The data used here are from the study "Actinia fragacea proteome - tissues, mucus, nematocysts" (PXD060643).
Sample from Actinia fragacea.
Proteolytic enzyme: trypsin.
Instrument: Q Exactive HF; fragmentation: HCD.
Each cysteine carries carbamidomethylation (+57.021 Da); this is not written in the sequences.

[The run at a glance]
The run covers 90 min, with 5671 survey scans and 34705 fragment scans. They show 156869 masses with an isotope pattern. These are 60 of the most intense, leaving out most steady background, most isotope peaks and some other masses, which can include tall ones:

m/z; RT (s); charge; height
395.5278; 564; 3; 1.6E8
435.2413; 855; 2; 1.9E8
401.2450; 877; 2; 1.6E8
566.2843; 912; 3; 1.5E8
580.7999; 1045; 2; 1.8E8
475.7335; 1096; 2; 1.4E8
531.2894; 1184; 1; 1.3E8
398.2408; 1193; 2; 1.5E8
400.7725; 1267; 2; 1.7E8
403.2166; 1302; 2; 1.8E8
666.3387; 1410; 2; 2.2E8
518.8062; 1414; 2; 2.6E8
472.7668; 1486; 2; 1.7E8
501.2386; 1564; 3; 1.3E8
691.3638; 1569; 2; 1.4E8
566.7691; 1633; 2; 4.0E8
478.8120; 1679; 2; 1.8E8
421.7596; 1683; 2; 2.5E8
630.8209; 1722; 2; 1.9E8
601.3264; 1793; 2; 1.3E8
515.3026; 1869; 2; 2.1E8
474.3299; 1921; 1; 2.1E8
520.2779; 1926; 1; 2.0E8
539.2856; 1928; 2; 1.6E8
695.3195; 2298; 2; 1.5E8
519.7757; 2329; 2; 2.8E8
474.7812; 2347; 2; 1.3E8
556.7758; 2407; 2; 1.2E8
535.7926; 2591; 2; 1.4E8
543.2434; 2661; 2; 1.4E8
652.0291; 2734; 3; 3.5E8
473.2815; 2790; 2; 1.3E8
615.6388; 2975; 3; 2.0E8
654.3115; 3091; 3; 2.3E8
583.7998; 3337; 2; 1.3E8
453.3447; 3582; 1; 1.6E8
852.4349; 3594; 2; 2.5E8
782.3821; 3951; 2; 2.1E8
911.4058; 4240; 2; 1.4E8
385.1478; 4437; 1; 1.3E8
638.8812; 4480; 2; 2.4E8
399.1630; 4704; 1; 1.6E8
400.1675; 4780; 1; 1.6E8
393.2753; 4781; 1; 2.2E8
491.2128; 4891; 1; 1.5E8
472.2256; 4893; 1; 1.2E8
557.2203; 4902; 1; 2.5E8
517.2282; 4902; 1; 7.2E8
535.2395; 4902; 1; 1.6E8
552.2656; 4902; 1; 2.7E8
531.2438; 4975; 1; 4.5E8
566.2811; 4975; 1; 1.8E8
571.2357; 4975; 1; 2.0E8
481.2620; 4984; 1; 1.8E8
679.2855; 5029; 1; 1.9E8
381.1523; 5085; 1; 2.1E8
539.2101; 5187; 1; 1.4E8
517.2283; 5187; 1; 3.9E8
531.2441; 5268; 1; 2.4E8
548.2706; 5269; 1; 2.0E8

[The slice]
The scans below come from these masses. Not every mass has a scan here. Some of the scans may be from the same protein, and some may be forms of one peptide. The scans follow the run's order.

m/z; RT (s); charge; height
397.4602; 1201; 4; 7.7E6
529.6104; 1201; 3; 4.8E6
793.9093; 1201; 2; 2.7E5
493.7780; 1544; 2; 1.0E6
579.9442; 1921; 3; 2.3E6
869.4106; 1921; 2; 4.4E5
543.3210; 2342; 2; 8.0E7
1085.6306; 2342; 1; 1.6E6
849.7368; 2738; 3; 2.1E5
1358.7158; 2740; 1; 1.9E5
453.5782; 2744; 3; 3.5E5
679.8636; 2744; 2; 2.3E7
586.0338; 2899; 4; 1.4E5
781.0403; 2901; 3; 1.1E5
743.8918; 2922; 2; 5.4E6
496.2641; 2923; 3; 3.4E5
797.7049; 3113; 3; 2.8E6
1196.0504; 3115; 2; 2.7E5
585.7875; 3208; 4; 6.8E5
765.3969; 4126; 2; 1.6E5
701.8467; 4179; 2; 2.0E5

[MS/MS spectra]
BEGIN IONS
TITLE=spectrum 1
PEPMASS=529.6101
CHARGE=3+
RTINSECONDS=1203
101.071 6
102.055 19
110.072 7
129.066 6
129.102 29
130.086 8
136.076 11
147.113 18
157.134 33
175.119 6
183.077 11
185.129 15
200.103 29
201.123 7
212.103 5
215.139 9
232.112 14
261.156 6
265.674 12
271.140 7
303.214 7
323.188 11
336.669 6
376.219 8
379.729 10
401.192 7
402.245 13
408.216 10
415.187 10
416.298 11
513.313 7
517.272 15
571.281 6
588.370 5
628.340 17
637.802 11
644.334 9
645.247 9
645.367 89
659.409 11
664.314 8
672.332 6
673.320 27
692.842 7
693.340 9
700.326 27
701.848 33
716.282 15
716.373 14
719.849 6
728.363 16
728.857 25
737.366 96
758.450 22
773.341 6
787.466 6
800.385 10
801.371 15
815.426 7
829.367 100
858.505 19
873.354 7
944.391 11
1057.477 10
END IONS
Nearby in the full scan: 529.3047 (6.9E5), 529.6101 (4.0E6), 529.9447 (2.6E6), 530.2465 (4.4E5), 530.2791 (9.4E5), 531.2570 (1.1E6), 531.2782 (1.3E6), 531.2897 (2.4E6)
Candidate sequences: {"LADRDEEIDNLRK": 0.99}
Protein: Myosin heavy chain, striated muscle-like isoform X1 (LOC116299520, A0A6P8IE54, Actinia tenebrosa)
Annotated peaks:
102.06: Imm-E
129.10: y1-18
130.09: y1-17
147.11: y1
157.13: a2
185.13: b2
265.67: y4^2+
303.21: y2
323.19: y5^2+
379.73: y6^2+
415.19: b7^2+
416.30: y3
513.31: y4-17
571.28: b5
628.34: y5-17
644.33: y10^2+
645.37: y5
672.33: a6
692.84: y11-18^2+
693.34: y11-17^2+
700.33: b6
701.85: y11^2+
728.36: y12-18^2+
728.86: y12-17^2+
737.37: y12^2+
758.45: y6
801.37: a7
829.37: b7
1057.48: b9

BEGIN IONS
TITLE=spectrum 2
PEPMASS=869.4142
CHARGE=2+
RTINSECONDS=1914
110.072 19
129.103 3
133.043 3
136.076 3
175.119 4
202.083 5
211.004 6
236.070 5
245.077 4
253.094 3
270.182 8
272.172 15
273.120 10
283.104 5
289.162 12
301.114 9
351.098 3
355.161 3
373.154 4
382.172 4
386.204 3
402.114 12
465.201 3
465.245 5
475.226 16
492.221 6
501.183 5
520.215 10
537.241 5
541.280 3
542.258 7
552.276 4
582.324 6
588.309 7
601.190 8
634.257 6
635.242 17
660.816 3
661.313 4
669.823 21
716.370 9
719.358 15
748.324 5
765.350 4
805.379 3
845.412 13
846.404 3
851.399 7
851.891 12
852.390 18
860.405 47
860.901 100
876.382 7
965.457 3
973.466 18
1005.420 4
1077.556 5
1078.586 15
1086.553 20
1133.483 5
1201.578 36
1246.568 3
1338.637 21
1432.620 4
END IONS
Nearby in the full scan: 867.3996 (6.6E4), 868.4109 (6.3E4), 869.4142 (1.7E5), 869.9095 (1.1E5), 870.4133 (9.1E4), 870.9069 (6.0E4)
Candidate sequences: {"QGDVHDLQEQLGEGGR": 0.99}
Protein: Myosin heavy chain, striated muscle-like isoform X1 (LOC116299520, A0A6P8IE54, Actinia tenebrosa)
Annotated peaks:
110.07: Imm-H
175.12: y1
253.09: int. HD
273.12: a3
283.10: b3-18
289.16: y3
301.11: b3
382.17: b4-18
465.25: int. VHDL
475.23: y5
520.22: b5-17
537.24: b5
588.31: y6
634.26: b6-18
635.24: b6-17
660.82: b12^2+
661.31: y12-17^2+
669.82: y12^2+
716.37: y7
719.36: y13^2+
748.32: b7-17
765.35: b7
805.38: y15^2+
845.41: y8
860.41: prec-18^2+
860.90: prec-17^2+
876.38: b8-17
973.47: y9
1005.42: b9-17
1086.55: y10
1133.48: b10-17
1201.58: y11
1246.57: b11-17
1338.64: y12
1432.62: b13-17

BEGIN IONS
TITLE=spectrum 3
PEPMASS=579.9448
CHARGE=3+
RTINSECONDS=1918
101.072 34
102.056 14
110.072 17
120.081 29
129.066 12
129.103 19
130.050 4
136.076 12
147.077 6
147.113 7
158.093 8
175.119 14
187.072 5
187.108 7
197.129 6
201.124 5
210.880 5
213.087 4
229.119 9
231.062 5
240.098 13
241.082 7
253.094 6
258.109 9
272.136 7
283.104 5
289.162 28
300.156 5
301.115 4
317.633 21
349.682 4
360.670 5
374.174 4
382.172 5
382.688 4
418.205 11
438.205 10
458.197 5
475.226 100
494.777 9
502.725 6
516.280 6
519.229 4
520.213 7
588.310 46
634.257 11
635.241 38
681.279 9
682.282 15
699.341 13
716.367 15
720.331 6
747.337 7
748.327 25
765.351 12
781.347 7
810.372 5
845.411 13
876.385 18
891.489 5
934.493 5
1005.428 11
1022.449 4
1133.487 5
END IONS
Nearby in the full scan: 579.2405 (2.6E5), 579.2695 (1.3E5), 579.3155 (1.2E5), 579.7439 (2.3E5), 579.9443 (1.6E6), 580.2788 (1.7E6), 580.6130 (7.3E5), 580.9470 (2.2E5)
The same neutral mass as scan 2, at another charge and at about the same time. Recurring here: scan 2's b3, b7, y1, y3, y5, y6, y7 and y8.
Candidate sequences: {"QGDVHDLQEQLGEGGR": 0.99}
Protein: Myosin heavy chain, striated muscle-like isoform X1 (LOC116299520, A0A6P8IE54, Actinia tenebrosa)
Annotated peaks:
101.07: a1
102.06: Imm-E
110.07: Imm-H
158.09: a2
175.12: y1
187.07: int. GE
201.12: int. DL-28
229.12: int. DL
240.10: int. QE-18
253.09: int. HD
258.11: int. QE
272.14: y3-17
283.10: b3-18
289.16: y3
300.16: int. LGE
301.12: b3
317.63: b6-18^2+
349.68: y7-18^2+
374.17: b7-18^2+
382.17: b4-18
418.21: y4
438.21: b8-18^2+
458.20: y5-17
475.23: y5
502.73: b9-18^2+
519.23: b5-18
520.21: b5-17
588.31: y6
634.26: b6-18
635.24: b6-17
699.34: y7-17
716.37: y7
747.34: b7-18
748.33: b7-17
765.35: b7
845.41: y8
876.39: b8-17
1005.43: b9-17
1022.45: b9
1133.49: b10-17

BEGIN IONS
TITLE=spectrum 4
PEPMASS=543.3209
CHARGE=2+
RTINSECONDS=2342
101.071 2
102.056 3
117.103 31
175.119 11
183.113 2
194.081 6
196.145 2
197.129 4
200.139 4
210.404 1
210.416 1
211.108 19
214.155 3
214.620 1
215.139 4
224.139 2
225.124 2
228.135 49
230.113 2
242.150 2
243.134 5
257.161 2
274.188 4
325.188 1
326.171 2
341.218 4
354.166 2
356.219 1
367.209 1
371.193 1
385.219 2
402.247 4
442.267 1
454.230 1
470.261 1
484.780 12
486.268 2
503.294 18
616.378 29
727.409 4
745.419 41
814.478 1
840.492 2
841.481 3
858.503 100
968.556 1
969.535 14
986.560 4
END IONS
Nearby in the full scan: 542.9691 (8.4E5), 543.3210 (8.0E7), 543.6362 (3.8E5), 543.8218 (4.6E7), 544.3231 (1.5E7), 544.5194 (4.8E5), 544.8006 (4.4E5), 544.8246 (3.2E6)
Candidate sequences: {"VQLELTQVR": 0.99}
Protein: Myosin heavy chain, striated muscle-like isoform X1 (LOC116299520, A0A6P8IE54, Actinia tenebrosa)
Annotated peaks:
101.07: Imm-Q
102.06: Imm-E
175.12: y1
197.13: int. LT-18
200.14: a2
211.11: b2-17
214.16: int. QL-28
215.14: int. LT
225.12: int. LE-18
228.14: b2
230.11: int. TQ
242.15: int. QL
243.13: int. LE
257.16: y2-17
274.19: y2
341.22: b3
356.22: int. LEL
371.19: int. QLE
385.22: y3-17
402.25: y3
442.27: a4
470.26: b4
484.78: y8-18^2+
486.27: y4-17
503.29: y4
616.38: y5
727.41: y6-18
745.42: y6
840.49: y7-18
841.48: y7-17
858.50: y7
968.56: y8-18
969.54: y8-17
986.56: y8

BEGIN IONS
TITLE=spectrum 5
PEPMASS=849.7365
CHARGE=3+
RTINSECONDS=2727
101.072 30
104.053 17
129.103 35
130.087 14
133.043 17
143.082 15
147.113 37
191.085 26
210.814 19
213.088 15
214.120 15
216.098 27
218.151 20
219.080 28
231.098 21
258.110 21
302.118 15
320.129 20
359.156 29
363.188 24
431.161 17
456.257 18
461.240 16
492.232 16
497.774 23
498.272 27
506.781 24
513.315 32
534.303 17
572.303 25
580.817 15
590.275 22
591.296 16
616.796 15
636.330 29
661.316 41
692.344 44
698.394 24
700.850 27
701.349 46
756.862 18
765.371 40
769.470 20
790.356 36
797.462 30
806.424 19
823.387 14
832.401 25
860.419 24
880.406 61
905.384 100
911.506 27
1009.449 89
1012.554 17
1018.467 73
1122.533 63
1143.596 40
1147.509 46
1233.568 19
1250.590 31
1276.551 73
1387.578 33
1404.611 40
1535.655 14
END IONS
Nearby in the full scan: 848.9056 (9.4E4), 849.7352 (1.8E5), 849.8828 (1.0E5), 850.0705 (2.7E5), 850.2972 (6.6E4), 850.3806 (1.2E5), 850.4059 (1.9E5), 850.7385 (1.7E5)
Candidate sequences: {"RKLDGQVNTMQEELDEAENEAK": 0.99}
Protein: Myosin heavy chain, striated muscle-like isoform X1 (LOC116299520, A0A6P8IE54, Actinia tenebrosa)
Annotated peaks:
101.07: Imm-Q
104.05: Imm-M
129.10: y1-18
130.09: y1-17
147.11: y1
214.12: int. VN
216.10: int. NT
218.15: y2
258.11: int. QE
456.26: b8^2+
461.24: y4
497.77: b9-18^2+
498.27: b9-17^2+
506.78: b9^2+
513.32: b4
572.30: b10^2+
590.28: y5
636.33: b11^2+
661.32: y6
692.34: b12-17^2+
698.39: b6
700.85: b12^2+
701.35: b12^2+ M+1
756.86: b13-17^2+
765.37: b13^2+
769.47: a7
790.36: y7
797.46: b7
905.38: y8
911.51: b8
1012.55: b9
1018.47: y9
1143.60: b10
1147.51: y10
1276.55: y11
1387.58: y12-17
1404.61: y12
1535.66: y13

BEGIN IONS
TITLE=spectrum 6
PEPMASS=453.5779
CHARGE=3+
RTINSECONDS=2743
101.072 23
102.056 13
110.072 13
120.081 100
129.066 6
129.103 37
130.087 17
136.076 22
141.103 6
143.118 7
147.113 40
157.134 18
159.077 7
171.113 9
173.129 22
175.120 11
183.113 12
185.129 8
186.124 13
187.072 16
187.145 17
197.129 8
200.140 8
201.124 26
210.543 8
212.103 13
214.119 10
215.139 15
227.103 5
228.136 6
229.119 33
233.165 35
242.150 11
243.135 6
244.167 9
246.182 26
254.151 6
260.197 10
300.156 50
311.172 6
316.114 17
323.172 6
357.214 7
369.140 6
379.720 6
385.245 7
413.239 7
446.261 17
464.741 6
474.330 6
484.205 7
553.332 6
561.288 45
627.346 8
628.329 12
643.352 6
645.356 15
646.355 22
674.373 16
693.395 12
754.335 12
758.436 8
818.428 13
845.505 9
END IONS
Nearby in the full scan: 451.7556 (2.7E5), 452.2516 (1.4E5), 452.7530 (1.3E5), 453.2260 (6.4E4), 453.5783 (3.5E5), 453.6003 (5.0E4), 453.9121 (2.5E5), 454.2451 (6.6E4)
Candidate sequences: {"LDALQGSLDAEVK": 0.99}
Protein: Myosin heavy chain, striated muscle-like isoform X1 (LOC116299520, A0A6P8IE54, Actinia tenebrosa)
Annotated peaks:
101.07: Imm-Q
102.06: Imm-E
129.10: y1-18
130.09: y1-17
147.11: y1
201.12: a2
229.12: b2
246.18: y2
300.16: b3
316.11: int. DAE
357.21: y3-18
385.25: a4
413.24: b4
446.26: y4
464.74: y9-18^2+
561.29: y5
674.37: y6
818.43: y8

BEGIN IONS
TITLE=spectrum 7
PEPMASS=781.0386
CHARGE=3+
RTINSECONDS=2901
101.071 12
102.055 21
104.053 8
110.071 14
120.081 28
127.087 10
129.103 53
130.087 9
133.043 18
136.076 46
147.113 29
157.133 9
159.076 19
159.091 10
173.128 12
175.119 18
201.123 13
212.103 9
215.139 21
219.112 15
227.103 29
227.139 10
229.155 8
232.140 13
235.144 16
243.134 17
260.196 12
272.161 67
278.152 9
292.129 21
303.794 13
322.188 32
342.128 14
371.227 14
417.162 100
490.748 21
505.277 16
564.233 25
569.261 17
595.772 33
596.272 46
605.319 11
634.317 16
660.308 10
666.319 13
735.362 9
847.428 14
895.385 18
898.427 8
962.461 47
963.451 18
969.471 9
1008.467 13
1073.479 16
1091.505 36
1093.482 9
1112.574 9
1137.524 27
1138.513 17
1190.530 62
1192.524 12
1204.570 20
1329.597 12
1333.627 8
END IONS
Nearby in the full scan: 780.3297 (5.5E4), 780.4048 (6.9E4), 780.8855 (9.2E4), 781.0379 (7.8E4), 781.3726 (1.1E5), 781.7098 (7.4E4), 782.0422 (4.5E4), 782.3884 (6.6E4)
Candidate sequences: {"KKFESDCIELEN(deam)NVENLMK": 0.95}
Protein: Myosin heavy chain, striated muscle-like isoform X1 (LOC116299520, A0A6P8IE54, Actinia tenebrosa)
Annotated peaks:
102.06: Imm-E
104.05: Imm-M
120.08: Imm-F
129.10: b2^2+
130.09: y1-17
133.04: Imm-C(cam)
147.11: y1
278.15: y2
505.28: y4
569.26: b9^2+
634.32: y5
735.36: b6
847.43: y7
895.39: b7
962.46: y8
1008.47: b8
1073.48: y9-18
1091.51: y9
1137.52: b9
1204.57: y10
1333.63: y11

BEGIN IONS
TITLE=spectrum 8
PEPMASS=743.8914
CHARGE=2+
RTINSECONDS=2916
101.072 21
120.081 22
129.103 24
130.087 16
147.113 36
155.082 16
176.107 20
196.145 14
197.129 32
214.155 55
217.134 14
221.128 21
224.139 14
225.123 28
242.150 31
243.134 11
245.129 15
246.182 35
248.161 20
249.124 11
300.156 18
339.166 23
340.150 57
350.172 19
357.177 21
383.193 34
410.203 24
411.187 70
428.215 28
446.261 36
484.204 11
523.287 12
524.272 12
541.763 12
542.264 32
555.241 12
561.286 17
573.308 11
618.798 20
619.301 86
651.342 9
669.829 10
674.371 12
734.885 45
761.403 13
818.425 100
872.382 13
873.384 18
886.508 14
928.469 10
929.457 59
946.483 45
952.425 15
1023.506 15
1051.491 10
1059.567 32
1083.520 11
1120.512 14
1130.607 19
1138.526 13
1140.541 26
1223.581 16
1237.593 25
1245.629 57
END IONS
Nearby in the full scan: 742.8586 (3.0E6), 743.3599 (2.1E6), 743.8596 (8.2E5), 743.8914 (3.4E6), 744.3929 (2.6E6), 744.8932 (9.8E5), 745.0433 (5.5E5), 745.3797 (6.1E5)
Against scan 6, this peptide measures about 128.06 Da heavier. Recurring here: scan 6's y1, y2, y4, y5, y6 and y8. Shifted by that mass: that scan's b2 to 357.18 (b3 here), b3 to 428.22 (b4 here).
Candidate sequences: {"QLDALQGSLDAEVK": 0.99}
Protein: Myosin heavy chain, striated muscle-like isoform X1 (LOC116299520, A0A6P8IE54, Actinia tenebrosa)
Annotated peaks:
101.07: a1
129.10: y1-18
130.09: y1-17
147.11: y1
214.16: a2
224.14: b2-18
225.12: b2-17
242.15: b2
246.18: y2
300.16: int. LDA
339.17: b3-18
340.15: b3-17
357.18: b3
410.20: b4-18
411.19: b4-17
428.22: b4
446.26: y4
523.29: b5-18
524.27: b5-17
561.29: y5
651.34: b6-18
674.37: y6
734.89: prec-18^2+
761.40: y7
818.43: y8
928.47: y9-18
929.46: y9-17
946.48: y9
1023.51: b10-18
1059.57: y10
1130.61: y11
1223.58: b12-18
1245.63: y12

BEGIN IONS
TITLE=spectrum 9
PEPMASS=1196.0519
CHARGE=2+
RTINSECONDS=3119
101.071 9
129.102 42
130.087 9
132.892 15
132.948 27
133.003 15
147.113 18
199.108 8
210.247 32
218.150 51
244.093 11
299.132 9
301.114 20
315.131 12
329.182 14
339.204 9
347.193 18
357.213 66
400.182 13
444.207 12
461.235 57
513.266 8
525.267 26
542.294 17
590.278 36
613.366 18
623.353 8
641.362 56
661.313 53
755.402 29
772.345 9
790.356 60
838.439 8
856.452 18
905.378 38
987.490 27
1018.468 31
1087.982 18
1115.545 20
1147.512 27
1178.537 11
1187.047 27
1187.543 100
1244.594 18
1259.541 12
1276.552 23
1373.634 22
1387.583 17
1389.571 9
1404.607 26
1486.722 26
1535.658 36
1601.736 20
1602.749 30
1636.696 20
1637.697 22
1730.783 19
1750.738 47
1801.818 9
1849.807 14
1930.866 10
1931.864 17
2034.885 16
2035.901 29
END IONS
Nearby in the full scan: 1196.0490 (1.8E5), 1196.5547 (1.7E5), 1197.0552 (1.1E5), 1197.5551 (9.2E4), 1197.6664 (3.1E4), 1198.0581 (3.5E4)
Relative to scan 5, the neutral mass is about 156.10 Da lighter. The peaks in common include that scan's y6, y7, y8, y9, y10, y11, y12 and y13. Shifted by that mass: scan 5's b4 to 357.21 (b3 here), b6 to 542.29 (b5 here), b7 to 641.36 (b6 here), b8 to 755.40 (b7 here), b9 to 856.45 (b8 here).
Candidate sequences: {"KLDGQVNTMQEELDEAENEAK": 0.99}
Protein: Myosin heavy chain, striated muscle-like isoform X1 (LOC116299520, A0A6P8IE54, Actinia tenebrosa)
Annotated peaks:
101.07: Imm-Q
129.10: y1-18
130.09: y1-17
147.11: y1
218.15: y2
244.09: int. EN
301.11: int. DGQ
315.13: int. AEN
329.18: y3-18
339.20: b3-18
347.19: y3
357.21: b3
400.18: int. DGQV
444.21: y4-17
461.24: y4
525.27: b5-17
542.29: b5
590.28: y5
613.37: a6
623.35: b6-18
641.36: b6
661.31: y6
755.40: b7
772.35: y7-18
790.36: y7
838.44: b8-18
856.45: b8
905.38: y8
987.49: b9
1018.47: y9
1115.55: b10
1147.51: y10
1187.05: prec-18^2+
1187.54: prec-17^2+
1244.59: b11
1276.55: y11
1373.63: b12
1387.58: y12-17
1404.61: y12
1486.72: b13
1535.66: y13
1601.74: b14
1602.75: b14 M+1
1636.70: y14
1637.70: y14 M+1
1730.78: b15
1750.74: y15
1801.82: b16
1849.81: y16
1930.87: b17
1931.86: b17 M+1
2034.89: y18
2035.90: y18 M+1

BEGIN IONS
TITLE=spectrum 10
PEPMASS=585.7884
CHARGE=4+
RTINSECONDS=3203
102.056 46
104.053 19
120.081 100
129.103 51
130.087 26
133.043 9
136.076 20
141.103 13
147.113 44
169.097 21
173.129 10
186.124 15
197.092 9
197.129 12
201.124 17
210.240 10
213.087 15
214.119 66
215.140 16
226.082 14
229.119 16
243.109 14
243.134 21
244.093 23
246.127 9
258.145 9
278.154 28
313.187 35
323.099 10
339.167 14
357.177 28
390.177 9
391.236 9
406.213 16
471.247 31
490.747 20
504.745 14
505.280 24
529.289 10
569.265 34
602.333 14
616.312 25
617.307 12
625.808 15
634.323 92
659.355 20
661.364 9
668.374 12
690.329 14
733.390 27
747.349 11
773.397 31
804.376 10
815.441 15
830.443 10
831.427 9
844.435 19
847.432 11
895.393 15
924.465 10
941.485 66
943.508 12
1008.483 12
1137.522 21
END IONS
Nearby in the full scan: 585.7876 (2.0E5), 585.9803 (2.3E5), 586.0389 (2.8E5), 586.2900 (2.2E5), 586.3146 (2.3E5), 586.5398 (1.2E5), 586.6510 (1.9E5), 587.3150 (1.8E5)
Compared with scan 7, the neutral mass is about 0.97 Da lighter. Shared peaks include scan 7's b8, b9, b9^2+, y1, y2, y4, y5 and y7.
Candidate sequences: {"KKFESDCIELENNVENLMK": 0.99}
Protein: Myosin heavy chain, striated muscle-like isoform X1 (LOC116299520, A0A6P8IE54, Actinia tenebrosa)
Annotated peaks:
102.06: Imm-E
104.05: Imm-M
120.08: Imm-F
129.10: b2^2+
130.09: y1-17
133.04: Imm-C(cam)
147.11: y1
186.12: int. NV-28
201.12: int. VE-28
214.12: int. NV
215.14: int. IE-28
226.08: int. EN-18
229.12: int. VE
243.13: int. IE
244.09: int. EN
278.15: y2
339.17: int. LEN-18
357.18: int. LEN
391.24: y3
504.75: b8^2+
505.28: y4
569.27: b9^2+
602.33: b5-18
616.31: y5-18
625.81: b10^2+
634.32: y5
690.33: b11^2+
733.39: y6
747.35: b12^2+
804.38: b13^2+
847.43: y7
895.39: b7
1008.48: b8
1137.52: b9

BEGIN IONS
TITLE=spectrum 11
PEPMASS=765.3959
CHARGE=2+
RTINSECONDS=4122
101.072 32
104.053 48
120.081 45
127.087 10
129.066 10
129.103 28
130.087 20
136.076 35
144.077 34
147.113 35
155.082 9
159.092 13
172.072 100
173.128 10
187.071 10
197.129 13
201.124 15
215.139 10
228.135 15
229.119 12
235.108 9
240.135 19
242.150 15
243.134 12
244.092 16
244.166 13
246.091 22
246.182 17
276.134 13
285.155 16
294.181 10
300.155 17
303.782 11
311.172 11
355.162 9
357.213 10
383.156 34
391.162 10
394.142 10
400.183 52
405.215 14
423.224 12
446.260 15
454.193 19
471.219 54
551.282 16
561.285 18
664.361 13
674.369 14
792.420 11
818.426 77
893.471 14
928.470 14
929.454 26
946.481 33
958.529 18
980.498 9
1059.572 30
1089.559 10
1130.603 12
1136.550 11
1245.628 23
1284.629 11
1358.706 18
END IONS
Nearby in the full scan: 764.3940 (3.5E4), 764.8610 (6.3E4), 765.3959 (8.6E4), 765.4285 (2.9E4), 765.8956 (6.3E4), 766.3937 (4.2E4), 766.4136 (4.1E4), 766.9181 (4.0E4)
Compared with scan 8, the neutral mass is about 43.01 Da heavier. Shared peaks include scan 8's y4, y5, y6, y8, y9, y10, y11 and y12. Moved by the same mass: that scan's b2 to 285.16, b3 to 400.18, b4 to 471.22.
Candidate sequences: {"(carb)-QLDALQGSLDAEVK": 0.90}
Protein: Myosin heavy chain, striated muscle-like isoform X1 (LOC116299520, A0A6P8IE54, Actinia tenebrosa)
Annotated peaks:
101.07: Imm-Q
129.10: y1-18
130.09: y1-17
144.08: a1
147.11: y1
172.07: b1
173.13: int. SL-28
187.07: int. DA
201.12: int. SL
229.12: int. LD
242.15: int. LQ
246.18: y2
285.16: b2
300.16: int. LDA
357.21: y3-18
383.16: b3-17
400.18: b3
446.26: y4
454.19: b4-17
471.22: b4
561.29: y5
674.37: y6
818.43: y8
928.47: y9-18
929.45: y9-17
946.48: y9
1059.57: y10
1130.60: y11
1245.63: y12
1358.71: y13

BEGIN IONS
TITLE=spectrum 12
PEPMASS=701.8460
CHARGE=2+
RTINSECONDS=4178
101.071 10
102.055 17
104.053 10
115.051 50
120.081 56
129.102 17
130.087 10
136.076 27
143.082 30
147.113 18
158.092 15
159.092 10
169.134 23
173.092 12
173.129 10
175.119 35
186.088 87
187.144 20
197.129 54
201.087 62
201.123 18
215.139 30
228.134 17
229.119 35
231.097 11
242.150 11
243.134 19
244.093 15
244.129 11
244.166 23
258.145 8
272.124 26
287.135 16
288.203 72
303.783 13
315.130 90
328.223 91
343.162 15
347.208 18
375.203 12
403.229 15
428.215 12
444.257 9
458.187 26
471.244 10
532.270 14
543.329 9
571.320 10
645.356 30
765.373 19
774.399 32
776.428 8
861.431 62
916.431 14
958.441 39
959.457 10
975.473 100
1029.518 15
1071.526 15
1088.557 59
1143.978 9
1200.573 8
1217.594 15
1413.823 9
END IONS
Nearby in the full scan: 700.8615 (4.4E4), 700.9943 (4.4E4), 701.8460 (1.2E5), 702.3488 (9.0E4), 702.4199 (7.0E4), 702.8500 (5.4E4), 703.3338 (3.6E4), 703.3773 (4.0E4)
Candidate sequences: {"(carb)-AAELNSELEDLR": 0.85, "another sequence or form": 0.15}
Protein: Myosin heavy chain, striated muscle-like isoform X1 (LOC116299520, A0A6P8IE54, Actinia tenebrosa)
Annotated peaks:
102.06: Imm-E
115.05: b1
158.09: a2
173.09: int. AE-28
175.12: y1
186.09: b2
201.09: int. AE
201.12: int. DL-28
215.14: int. EL-28
228.13: int. LN
229.12: int. DL
243.13: int. EL
287.14: a3
288.20: y2
315.13: b3
403.23: y3
428.22: b4
471.24: int. LEDL
532.27: y4
645.36: y5
774.40: y6
861.43: y7
958.44: y8-17
975.47: y8
1071.53: y9-17
1088.56: y9
1200.57: y10-17
1217.59: y10

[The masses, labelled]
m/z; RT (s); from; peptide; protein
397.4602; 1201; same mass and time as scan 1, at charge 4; LADRDEEIDNLRK; Myosin heavy chain, striated muscle-like isoform X1 (A0A6P8IE54)
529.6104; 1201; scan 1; LADRDEEIDNLRK; Myosin heavy chain, striated muscle-like isoform X1 (A0A6P8IE54)
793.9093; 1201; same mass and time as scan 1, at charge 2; LADRDEEIDNLRK; Myosin heavy chain, striated muscle-like isoform X1 (A0A6P8IE54)
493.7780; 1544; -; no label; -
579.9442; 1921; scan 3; QGDVHDLQEQLGEGGR; Myosin heavy chain, striated muscle-like isoform X1 (A0A6P8IE54)
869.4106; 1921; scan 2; QGDVHDLQEQLGEGGR; Myosin heavy chain, striated muscle-like isoform X1 (A0A6P8IE54)
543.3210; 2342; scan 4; VQLELTQVR; Myosin heavy chain, striated muscle-like isoform X1 (A0A6P8IE54)
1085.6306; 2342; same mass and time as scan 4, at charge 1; VQLELTQVR; Myosin heavy chain, striated muscle-like isoform X1 (A0A6P8IE54)
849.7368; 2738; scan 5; RKLDGQVNTMQEELDEAENEAK; Myosin heavy chain, striated muscle-like isoform X1 (A0A6P8IE54)
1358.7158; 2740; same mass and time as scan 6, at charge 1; LDALQGSLDAEVK; Myosin heavy chain, striated muscle-like isoform X1 (A0A6P8IE54)
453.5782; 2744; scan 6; LDALQGSLDAEVK; Myosin heavy chain, striated muscle-like isoform X1 (A0A6P8IE54)
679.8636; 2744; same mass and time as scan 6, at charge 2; LDALQGSLDAEVK; Myosin heavy chain, striated muscle-like isoform X1 (A0A6P8IE54)
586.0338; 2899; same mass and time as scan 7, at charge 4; KKFESDCIELEN(deam)NVENLMK; Myosin heavy chain, striated muscle-like isoform X1 (A0A6P8IE54)
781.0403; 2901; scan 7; KKFESDCIELEN(deam)NVENLMK; Myosin heavy chain, striated muscle-like isoform X1 (A0A6P8IE54)
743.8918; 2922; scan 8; QLDALQGSLDAEVK; Myosin heavy chain, striated muscle-like isoform X1 (A0A6P8IE54)
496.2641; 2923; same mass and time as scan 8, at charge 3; QLDALQGSLDAEVK; Myosin heavy chain, striated muscle-like isoform X1 (A0A6P8IE54)
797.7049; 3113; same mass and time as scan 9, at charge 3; KLDGQVNTMQEELDEAENEAK; Myosin heavy chain, striated muscle-like isoform X1 (A0A6P8IE54)
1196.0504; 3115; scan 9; KLDGQVNTMQEELDEAENEAK; Myosin heavy chain, striated muscle-like isoform X1 (A0A6P8IE54)
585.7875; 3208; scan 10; KKFESDCIELENNVENLMK; Myosin heavy chain, striated muscle-like isoform X1 (A0A6P8IE54)
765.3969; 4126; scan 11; (carb)-QLDALQGSLDAEVK; Myosin heavy chain, striated muscle-like isoform X1 (A0A6P8IE54)
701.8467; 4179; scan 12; (carb)-AAELNSELEDLR; Myosin heavy chain, striated muscle-like isoform X1 (A0A6P8IE54)

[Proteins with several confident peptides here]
- Scans 1, 2, 3, 4, 5, 6, 7, 8, 9, 10, 11 and 12: 9 peptides of Myosin heavy chain, striated muscle-like isoform X1 (LOC116299520, A0A6P8IE54, Actinia tenebrosa). These scans cover residues 1496-1511, 1551-1559, 1566-1578, 1583-1596, 1606-1624, 1668-1679 and 1718-1739 of its 1948 residues.